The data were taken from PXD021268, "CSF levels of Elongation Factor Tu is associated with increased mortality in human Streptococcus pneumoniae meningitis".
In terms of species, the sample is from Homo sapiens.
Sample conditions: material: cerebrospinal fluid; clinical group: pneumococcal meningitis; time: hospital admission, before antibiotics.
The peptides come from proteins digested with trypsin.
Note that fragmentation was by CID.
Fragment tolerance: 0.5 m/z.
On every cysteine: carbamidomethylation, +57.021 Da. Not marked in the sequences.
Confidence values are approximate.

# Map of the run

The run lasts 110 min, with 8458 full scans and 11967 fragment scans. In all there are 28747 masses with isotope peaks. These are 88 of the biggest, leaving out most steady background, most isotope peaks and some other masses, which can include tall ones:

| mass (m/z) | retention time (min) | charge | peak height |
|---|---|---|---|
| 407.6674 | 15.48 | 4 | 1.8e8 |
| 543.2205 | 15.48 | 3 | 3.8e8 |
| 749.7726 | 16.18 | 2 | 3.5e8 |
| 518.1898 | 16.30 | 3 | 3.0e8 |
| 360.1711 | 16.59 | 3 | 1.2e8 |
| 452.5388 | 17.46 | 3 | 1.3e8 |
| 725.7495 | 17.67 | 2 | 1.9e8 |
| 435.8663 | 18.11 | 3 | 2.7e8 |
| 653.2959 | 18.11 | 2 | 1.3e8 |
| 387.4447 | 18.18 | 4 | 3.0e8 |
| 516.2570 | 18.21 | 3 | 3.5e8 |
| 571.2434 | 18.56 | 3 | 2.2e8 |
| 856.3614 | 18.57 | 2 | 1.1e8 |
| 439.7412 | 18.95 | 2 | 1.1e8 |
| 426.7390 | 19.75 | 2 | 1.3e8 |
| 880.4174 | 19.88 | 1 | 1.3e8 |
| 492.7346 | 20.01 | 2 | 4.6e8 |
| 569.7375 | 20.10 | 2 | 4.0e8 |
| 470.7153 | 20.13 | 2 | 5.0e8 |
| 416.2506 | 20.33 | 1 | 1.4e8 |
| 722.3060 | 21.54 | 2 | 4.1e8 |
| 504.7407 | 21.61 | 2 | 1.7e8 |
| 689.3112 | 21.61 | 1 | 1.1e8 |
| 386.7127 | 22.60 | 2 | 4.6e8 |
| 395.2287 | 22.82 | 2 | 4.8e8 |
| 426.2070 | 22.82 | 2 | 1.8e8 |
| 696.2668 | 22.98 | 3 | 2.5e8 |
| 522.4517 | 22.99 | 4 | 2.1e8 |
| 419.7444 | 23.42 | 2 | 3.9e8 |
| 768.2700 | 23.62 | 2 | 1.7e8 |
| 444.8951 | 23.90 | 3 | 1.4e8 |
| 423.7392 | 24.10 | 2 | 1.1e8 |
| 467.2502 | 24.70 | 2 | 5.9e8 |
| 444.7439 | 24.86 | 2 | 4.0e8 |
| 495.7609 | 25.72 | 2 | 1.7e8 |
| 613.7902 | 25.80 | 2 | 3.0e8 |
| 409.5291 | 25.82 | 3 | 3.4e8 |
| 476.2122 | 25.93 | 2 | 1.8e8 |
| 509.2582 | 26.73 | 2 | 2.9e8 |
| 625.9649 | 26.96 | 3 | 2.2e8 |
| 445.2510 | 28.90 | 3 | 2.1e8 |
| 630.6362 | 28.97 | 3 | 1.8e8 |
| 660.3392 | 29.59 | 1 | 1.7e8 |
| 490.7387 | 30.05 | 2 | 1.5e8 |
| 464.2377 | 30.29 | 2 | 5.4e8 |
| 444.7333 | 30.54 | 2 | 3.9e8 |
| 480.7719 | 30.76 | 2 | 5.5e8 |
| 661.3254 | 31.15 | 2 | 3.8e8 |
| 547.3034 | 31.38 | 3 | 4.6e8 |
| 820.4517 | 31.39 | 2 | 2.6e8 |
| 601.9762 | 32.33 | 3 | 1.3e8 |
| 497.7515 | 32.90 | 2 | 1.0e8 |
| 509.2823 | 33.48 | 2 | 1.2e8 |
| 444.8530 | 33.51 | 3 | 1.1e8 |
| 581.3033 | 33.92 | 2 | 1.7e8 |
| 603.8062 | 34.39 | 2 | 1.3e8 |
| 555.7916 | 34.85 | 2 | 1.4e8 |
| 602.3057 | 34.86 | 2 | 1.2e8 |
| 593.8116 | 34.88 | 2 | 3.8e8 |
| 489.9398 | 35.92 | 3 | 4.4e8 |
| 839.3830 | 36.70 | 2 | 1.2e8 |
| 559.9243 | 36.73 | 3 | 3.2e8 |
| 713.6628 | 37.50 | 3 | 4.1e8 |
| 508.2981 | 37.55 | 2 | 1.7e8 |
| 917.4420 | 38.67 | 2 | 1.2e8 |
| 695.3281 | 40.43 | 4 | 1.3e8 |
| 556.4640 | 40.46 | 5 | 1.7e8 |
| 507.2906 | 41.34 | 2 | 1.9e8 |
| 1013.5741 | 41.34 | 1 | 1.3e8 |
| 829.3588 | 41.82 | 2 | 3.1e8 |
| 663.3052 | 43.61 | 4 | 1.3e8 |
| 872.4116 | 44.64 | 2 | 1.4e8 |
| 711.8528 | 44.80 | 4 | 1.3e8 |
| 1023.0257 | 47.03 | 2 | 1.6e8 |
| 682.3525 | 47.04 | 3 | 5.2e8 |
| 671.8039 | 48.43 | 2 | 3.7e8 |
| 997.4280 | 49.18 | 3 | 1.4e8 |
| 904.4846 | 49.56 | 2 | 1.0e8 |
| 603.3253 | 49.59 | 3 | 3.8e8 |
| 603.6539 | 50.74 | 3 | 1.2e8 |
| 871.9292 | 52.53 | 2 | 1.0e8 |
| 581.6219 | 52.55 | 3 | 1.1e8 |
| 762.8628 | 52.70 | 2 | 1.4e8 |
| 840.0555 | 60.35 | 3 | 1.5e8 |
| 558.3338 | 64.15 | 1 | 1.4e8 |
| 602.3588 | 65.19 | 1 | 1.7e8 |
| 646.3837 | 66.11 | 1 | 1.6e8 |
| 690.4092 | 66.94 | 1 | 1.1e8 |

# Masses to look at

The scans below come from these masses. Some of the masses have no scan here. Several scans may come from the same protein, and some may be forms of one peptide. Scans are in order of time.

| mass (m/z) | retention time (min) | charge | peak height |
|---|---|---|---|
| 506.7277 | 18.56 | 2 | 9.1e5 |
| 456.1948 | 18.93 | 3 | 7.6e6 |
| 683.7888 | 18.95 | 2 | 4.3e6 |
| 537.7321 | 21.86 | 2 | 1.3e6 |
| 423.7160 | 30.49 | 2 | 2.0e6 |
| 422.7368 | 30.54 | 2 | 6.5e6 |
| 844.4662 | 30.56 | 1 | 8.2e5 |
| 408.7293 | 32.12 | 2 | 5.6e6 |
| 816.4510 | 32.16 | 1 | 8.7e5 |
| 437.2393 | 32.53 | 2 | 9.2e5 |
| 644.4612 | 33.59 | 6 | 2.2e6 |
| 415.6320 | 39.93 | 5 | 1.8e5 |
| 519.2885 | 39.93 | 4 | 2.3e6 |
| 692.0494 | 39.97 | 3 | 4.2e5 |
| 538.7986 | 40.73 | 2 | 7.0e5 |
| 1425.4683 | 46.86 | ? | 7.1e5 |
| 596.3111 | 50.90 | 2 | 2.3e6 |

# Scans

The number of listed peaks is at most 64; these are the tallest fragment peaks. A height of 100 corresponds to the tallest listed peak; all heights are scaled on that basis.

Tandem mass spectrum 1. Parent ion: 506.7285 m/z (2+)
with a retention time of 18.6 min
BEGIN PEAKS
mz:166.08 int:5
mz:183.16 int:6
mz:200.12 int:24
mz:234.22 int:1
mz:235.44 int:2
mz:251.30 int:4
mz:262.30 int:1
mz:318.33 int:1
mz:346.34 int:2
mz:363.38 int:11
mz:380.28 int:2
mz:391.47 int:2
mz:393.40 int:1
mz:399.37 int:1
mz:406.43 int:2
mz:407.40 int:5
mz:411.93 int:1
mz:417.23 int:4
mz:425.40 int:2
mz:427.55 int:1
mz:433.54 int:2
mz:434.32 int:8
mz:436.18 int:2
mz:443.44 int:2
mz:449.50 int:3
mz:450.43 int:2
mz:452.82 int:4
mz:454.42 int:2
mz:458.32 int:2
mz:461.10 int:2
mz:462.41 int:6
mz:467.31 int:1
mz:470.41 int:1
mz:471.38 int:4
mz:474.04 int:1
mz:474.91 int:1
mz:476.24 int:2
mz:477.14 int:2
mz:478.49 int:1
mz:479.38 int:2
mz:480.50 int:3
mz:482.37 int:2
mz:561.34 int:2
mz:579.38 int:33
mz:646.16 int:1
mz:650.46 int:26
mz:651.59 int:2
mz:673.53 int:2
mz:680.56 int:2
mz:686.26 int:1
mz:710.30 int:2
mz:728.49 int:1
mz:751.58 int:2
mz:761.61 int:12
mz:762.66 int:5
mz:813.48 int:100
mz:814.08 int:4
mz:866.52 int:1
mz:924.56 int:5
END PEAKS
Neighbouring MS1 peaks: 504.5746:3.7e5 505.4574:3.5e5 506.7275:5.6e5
Annotation:
- y4, 482.37
- y5 +P, 579.38
- y6 +A, 650.46
- y7 +Y, 813.48
- y8^2 +Q, 471.38
- b2 +AQ, 200.12
- b3 +Y, 363.38
- b4 +A, 434.32
- y8-NH3, 924.56
- y8-H2O^2, 462.41
- b2-NH3, 183.16
- b4-NH3, 417.23
- y6+i, 651.59
Potential peptides:
#1 AQYAPGYDK - almost certain, 99%
Protein: Complement factor B (CFB, P00751)

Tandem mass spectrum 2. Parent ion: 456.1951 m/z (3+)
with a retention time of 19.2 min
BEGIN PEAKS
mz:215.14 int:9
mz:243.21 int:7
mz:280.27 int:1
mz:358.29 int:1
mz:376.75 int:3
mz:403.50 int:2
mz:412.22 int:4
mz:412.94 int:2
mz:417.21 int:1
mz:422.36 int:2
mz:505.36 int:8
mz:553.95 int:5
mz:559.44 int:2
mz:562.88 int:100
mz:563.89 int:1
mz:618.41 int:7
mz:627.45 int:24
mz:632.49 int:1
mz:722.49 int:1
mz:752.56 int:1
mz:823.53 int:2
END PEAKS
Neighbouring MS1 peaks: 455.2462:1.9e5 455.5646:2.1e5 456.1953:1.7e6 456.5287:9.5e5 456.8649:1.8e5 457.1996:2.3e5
Annotation:
- y3 +CSR, 422.36
- y4 +H, 559.44
- y5 +Y, 722.49
- y6 +T, 823.53
- y6^2, 412.22
- y8^2 +SV, 505.36
- y9^2 +D, 562.88
- b2 +LE, 243.21
- b3 +D, 358.29
- y10-H2O^2, 618.41
- a2, 215.14
- y10^2 or b6-H2O, 627.45
Potential peptides:
#1 LEDSVTYHCSR - almost certain, 99%
Protein: Complement factor B (CFB, P00751)

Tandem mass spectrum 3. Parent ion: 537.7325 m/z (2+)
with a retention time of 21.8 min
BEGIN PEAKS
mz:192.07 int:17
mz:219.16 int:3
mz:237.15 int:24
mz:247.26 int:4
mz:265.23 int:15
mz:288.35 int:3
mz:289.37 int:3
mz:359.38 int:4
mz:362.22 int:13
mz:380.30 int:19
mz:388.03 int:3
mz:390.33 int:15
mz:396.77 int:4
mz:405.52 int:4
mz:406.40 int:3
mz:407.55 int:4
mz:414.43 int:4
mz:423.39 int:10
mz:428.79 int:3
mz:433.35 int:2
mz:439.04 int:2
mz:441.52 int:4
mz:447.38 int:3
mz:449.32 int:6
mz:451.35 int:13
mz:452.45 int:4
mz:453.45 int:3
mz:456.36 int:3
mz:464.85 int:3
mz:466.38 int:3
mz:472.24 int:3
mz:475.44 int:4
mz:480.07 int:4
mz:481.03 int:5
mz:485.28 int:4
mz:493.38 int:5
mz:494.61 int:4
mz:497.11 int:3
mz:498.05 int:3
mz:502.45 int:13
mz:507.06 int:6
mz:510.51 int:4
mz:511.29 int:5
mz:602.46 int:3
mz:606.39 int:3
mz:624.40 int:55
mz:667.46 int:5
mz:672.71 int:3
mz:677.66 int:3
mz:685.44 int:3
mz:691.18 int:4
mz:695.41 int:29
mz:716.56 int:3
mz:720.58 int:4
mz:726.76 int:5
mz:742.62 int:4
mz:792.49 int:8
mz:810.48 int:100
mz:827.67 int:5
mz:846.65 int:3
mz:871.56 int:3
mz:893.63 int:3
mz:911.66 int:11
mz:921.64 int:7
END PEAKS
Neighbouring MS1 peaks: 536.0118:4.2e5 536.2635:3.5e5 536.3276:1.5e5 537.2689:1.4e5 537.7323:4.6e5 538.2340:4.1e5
Annotation:
- y3 +TNR, 390.33
- y5 +SF, 624.40
- y6 +A, 695.41
- y7 +D, 810.48
- y8 +T, 911.66
- b2 +YT, 265.23
- b3 +D, 380.30
- b4 +A, 451.35
- b6 +SF, 685.44
- y5-H2O, 606.39
- y7-H2O, 792.49
- b2-H2O, 247.26
- b3-H2O, 362.22
- b4-H2O, 433.35
- b6-H2O, 667.46
- a2, 237.15
- a4, 423.39
- b4+i, 452.45
Potential peptides:
#1 YTDASFTNR - almost certain, 99%
Protein: Ceruloplasmin (CP, P00450)

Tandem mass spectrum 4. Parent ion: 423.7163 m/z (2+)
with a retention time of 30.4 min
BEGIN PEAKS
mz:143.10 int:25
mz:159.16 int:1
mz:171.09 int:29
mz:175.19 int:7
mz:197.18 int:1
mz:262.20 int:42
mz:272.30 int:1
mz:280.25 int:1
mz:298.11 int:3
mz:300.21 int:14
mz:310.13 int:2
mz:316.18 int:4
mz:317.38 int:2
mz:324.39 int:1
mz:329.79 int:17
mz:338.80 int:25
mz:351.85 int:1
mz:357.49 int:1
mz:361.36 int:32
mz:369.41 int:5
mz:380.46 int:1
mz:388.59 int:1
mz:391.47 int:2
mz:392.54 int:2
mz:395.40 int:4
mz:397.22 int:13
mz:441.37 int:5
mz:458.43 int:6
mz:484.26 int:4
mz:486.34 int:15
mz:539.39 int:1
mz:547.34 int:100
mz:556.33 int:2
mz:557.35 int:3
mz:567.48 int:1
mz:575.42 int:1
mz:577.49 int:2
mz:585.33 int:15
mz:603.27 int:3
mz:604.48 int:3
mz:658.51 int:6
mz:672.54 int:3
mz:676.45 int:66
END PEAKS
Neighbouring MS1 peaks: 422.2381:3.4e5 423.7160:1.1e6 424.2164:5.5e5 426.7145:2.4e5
Annotation:
- y2 +GV, 175.19
- y3 +S, 262.20
- y4 +V, 361.36
- y5 +W, 547.34
- y6 +E, 676.45
- b2 +GL, 171.09
- b3 +E, 300.21
- b4 +W, 486.34
- b5 +V, 585.33
- b6 +S, 672.54
- y6-H2O, 658.51
- a2, 143.10
- a5, 557.35
Potential peptides:
#1 GLEWVSGV - about even, 55%
#2 AVEKM[+15.9949]PR - less likely, 35%
Protein: Probable non-functional immunoglobulin heavy variable 3-35 (IGHV3-35, A0A0C4DH35) (or a close relative), if the peptide is right

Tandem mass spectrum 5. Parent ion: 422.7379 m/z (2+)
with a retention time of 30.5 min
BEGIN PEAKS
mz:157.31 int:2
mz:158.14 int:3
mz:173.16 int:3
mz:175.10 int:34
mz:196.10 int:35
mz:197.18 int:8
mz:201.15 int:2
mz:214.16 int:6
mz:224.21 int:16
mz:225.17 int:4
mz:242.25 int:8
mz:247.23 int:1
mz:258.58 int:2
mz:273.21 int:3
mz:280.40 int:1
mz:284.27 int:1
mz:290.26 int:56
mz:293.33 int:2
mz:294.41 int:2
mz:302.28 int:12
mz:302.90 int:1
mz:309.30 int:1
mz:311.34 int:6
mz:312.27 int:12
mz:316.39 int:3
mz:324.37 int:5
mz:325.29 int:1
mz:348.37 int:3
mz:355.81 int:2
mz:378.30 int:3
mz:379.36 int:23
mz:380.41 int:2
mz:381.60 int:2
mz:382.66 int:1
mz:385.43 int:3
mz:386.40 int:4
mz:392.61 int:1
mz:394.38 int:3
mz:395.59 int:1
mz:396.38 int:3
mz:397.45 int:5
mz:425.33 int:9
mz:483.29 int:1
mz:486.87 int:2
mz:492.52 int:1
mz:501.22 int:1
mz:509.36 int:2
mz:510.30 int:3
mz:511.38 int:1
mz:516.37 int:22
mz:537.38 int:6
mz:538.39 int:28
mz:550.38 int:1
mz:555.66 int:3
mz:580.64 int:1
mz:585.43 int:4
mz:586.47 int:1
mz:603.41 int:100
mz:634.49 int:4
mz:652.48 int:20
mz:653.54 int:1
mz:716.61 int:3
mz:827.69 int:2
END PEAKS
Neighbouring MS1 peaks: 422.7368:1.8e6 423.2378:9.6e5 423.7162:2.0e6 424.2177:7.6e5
Annotation:
- y1 +R, 175.10
- y2 +D, 290.26
- y4 +LL, 516.37
- y5 +S, 603.41
- y5^2, 302.28
- y6 +L, 716.61
- b2 +QL, 242.25
- y1-NH3, 158.14
- y2-NH3, 273.21
- y5-H2O, 585.43
- b2-H2O, 224.21
- b3-H2O, 311.34
- b3-NH3, 312.27
- b4-NH3, 425.33
- b5-H2O, 537.38
- b5-NH3, 538.39
- b6-H2O, 652.48
- a2, 214.16
- b6-H2O+i, 653.54
Potential peptides:
#1 QLSLLDR - almost certain, 99%
Protein: Alpha-1-antichymotrypsin (SERPINA3, P01011)

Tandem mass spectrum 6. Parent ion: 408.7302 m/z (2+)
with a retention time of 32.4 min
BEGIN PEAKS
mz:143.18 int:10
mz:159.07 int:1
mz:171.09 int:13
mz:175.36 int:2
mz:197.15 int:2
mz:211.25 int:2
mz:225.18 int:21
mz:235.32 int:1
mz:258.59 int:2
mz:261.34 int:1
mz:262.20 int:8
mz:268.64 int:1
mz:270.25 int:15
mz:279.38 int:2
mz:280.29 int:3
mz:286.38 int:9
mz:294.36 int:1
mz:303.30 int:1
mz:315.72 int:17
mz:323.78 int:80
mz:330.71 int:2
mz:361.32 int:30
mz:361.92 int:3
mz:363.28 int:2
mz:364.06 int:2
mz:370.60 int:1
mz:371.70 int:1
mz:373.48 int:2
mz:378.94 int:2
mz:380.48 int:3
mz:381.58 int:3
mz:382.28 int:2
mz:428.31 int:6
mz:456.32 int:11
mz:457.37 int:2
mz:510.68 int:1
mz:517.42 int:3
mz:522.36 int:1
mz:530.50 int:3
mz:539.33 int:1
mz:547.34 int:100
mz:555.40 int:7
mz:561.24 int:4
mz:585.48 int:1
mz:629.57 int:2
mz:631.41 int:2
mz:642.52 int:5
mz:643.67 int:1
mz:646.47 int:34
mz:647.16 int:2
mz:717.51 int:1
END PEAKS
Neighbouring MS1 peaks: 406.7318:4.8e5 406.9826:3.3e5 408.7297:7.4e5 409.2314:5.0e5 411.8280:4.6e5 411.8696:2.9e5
Annotation:
- y1 +R, 175.36
- y2 +S, 262.20
- y3 +V, 361.32
- y4 +W, 547.34
- y5 +V, 646.47
- y5^2, 323.78
- y6^2 +L, 380.48
- b2 +GL, 171.09
- b3 +V, 270.25
- b4 +W, 456.32
- b5 +V, 555.40
- b6 +S, 642.52
- a2, 143.18
- a4, 428.31
- b4+i, 457.37
- b6+i, 643.67
Potential peptides:
#1 GLVWVSR - almost certain, 99%
Protein: Immunoglobulin heavy variable 3-74 (IGHV3-74, A0A0B4J1X5)

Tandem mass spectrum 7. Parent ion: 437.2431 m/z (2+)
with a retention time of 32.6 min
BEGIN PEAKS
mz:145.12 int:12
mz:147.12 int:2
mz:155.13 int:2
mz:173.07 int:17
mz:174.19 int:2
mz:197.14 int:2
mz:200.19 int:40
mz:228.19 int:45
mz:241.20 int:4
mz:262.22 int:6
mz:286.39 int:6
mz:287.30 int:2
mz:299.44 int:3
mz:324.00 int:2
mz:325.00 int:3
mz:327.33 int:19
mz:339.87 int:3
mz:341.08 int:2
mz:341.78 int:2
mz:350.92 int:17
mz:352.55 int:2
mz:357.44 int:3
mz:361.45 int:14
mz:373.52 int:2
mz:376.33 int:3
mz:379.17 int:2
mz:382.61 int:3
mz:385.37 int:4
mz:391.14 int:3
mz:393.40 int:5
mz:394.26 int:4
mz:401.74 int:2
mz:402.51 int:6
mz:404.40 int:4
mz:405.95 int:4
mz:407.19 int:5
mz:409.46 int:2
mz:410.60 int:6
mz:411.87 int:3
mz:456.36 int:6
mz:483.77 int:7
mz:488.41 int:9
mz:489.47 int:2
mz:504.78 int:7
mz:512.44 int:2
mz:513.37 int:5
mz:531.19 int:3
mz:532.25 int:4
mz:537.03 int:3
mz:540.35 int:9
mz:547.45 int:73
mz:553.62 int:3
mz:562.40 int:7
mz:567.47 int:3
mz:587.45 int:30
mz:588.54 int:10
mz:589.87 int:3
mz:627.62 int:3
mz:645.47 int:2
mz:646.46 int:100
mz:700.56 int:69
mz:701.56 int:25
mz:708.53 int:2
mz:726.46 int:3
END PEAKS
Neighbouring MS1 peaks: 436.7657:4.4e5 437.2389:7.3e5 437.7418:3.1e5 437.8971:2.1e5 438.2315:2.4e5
Annotation: nothing assigned
Potential peptides: none found

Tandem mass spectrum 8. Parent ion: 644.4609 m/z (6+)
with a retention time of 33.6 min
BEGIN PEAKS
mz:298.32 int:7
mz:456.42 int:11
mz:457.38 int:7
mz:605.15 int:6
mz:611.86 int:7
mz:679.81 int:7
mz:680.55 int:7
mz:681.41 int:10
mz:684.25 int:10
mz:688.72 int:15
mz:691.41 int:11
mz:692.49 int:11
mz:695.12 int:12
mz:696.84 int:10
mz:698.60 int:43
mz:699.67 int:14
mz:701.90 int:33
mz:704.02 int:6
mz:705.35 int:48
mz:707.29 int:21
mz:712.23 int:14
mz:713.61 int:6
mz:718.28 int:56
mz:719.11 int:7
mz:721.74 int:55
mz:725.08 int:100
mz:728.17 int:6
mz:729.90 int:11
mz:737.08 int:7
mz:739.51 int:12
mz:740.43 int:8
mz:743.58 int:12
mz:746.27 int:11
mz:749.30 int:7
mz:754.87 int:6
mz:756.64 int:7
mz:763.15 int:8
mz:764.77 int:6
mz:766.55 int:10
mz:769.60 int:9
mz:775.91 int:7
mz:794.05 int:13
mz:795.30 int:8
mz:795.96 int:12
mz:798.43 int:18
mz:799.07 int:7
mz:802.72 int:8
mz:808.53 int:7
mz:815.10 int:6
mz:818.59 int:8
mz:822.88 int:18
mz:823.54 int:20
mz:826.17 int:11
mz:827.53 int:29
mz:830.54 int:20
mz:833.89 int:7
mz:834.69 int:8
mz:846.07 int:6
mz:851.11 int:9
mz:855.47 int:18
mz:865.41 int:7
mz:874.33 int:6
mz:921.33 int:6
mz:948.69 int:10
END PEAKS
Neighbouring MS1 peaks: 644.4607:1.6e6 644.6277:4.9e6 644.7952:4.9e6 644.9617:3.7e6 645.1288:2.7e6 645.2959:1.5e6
Annotation: nothing assigned
Potential peptides: unassigned

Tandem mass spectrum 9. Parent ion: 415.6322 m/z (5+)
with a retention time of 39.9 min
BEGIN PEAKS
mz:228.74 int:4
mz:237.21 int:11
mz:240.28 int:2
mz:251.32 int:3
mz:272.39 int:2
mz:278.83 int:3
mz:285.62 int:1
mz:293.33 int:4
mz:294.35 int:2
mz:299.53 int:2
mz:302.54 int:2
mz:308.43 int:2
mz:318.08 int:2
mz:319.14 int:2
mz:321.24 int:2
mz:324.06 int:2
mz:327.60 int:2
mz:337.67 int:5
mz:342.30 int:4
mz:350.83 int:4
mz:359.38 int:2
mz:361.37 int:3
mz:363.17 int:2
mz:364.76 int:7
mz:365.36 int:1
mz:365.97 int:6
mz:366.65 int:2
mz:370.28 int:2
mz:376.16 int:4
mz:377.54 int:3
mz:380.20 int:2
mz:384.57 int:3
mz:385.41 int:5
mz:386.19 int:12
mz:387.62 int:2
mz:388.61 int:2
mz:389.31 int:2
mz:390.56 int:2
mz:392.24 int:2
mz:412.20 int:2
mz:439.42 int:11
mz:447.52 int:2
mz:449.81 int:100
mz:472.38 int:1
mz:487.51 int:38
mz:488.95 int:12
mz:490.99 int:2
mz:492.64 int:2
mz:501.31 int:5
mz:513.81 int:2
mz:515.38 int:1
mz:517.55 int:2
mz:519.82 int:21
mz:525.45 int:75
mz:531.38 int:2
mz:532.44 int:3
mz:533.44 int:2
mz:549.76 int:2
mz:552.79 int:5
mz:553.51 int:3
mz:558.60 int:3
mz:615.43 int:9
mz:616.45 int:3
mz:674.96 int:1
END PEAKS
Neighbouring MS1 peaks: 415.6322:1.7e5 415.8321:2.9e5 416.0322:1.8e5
Annotation:
- y8^2, 439.42
- y9^2 +V, 488.95
- y12^3 +IEK, 449.81
- y13^3 +L, 487.51
- y14^3 +N, 525.45
- b4, 501.31
- b5 +N, 615.43
- b5+i, 616.45
Potential peptides:
#1 KCLVNLIEKVASYGVKPR - highly likely, 95%
Protein: Complement factor B (CFB, P00751)

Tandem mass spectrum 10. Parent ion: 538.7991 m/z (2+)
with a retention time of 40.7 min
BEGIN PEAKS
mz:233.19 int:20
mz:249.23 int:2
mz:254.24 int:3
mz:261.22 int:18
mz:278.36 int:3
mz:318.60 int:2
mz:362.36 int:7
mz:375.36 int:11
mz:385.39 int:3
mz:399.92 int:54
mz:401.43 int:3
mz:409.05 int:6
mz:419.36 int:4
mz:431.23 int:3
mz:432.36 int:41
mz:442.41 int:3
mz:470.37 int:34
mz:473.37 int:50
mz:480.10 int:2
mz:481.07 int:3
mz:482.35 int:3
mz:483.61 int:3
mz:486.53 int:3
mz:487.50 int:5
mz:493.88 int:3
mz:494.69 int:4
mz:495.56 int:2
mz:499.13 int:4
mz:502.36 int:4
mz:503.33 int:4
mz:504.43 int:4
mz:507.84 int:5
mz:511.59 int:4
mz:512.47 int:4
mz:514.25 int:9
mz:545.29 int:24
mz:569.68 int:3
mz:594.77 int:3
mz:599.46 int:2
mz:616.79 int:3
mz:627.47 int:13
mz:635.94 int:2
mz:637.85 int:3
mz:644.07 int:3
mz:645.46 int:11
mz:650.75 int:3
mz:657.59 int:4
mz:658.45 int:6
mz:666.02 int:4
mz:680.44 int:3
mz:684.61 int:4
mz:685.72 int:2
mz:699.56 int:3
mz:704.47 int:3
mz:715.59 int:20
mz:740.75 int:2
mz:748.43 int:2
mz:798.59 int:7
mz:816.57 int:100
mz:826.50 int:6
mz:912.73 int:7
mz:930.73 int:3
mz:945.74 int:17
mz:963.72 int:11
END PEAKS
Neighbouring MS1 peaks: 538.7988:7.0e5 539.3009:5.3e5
Annotation:
- y2 +MK, 278.36
- y3 +P, 375.36
- y4 +G, 432.36
- y5 +I, 545.29
- y6 +L, 658.45
- y7 +G, 715.59
- y8 +T, 816.57
- y9 +F, 963.72
- b2 +IF, 261.22
- b3 +T, 362.36
- b4 +G, 419.36
- b6 +LI, 645.46
- b9 +GPM, 930.73
- y8-H2O, 798.59
- y8-H2O^2, 399.92
- y9-H2O^2, 473.37
- b6-H2O, 627.47
- b7-H2O, 684.61
- a2, 233.19
Potential peptides:
#1 IFTGLIGPMK - almost certain, 99%
Protein: Ceruloplasmin (CP, P00450)

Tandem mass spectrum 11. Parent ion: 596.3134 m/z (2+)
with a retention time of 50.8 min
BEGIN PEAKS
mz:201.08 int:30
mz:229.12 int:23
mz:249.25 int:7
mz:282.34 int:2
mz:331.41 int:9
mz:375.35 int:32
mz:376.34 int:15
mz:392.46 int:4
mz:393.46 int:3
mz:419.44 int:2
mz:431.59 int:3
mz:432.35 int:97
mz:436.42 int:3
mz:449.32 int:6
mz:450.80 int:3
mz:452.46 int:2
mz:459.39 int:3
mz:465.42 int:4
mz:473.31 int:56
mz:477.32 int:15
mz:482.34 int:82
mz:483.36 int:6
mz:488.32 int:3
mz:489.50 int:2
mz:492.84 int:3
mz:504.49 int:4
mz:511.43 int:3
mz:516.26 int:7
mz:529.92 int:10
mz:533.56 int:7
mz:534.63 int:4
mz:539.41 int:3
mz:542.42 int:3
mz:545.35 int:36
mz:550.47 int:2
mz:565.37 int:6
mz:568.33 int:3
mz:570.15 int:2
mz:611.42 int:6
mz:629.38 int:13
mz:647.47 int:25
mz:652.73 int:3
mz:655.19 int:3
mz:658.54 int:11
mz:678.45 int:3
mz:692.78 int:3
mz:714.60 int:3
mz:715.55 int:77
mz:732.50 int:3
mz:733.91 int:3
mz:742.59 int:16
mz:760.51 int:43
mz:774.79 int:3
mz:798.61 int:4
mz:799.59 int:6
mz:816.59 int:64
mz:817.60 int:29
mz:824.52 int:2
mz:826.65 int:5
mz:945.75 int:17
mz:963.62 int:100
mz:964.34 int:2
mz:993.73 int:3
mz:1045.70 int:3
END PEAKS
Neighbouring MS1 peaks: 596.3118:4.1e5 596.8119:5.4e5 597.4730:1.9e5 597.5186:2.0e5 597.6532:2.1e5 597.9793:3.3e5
Against scan 10, this peptide measures about 115.03 Da heavier. The peaks in common include that scan's y3, y4, y5, y6, y7, y8 and y9. Moved by the same mass: scan 10's b2 to 376.34 (b3 here), b3 to 477.32 (b4 here), b6 to 760.51 (b7 here), b9 to 1045.70 (b10 here).
Annotation:
- y3 +PMK, 375.35
- y4 +G, 432.35
- y5 +I, 545.35
- y6 +L, 658.54
- y7 +G, 715.55
- y8 +T, 816.59
- y9 +F, 963.62
- y9^2, 482.34
- b2 +DI, 229.12
- b3 +F, 376.34
- b4 +T, 477.32
- b6 +GL, 647.47
- b7 +I, 760.51
- b8 +G, 817.60
- b10 +PM, 1045.70
- y8-H2O, 798.61
- y10-H2O^2, 529.92
- b4-H2O, 459.39
- b6-H2O, 629.38
- b7-H2O, 742.59
- a4, 449.32
- a7, 732.50
Potential peptides:
#1 DIFTGLIGPMK - almost certain, 99%
Protein: Ceruloplasmin (CP, P00450)

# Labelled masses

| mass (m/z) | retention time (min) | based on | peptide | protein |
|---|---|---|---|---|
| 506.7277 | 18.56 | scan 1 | AQYAPGYDK | CFB |
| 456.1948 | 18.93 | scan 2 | LEDSVTYHCSR | CFB |
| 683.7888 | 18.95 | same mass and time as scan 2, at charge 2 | LEDSVTYHCSR | CFB |
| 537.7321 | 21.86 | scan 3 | YTDASFTNR | CP |
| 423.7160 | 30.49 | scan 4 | GLEWVSGV (uncertain) | IGHV3-35 (or a close relative), if the peptide is right |
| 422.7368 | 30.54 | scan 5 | QLSLLDR | SERPINA3 |
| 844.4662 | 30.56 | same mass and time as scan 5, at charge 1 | QLSLLDR | SERPINA3 |
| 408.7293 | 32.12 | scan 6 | GLVWVSR | IGHV3-74 |
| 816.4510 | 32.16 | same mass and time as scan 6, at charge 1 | GLVWVSR | IGHV3-74 |
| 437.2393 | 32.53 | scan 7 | unassigned | - |
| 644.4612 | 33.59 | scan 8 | unassigned | - |
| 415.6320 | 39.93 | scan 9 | KCLVNLIEKVASYGVKPR | CFB |
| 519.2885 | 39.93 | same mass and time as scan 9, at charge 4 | KCLVNLIEKVASYGVKPR | CFB |
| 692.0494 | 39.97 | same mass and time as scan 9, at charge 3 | KCLVNLIEKVASYGVKPR | CFB |
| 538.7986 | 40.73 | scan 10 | IFTGLIGPMK | CP |
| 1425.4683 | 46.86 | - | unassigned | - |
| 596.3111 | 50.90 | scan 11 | DIFTGLIGPMK | CP |

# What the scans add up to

- Scans 1, 2 and 9: 3 peptides of Complement factor B (CFB, P00751). These scans cover residues 183-193, 291-308 and 660-668 of its 764 residues.
- Scans 3, 10 and 11: 3 peptides of Ceruloplasmin (CP, P00450). These scans cover residues 428-436 and 548-558 of its 1065 residues.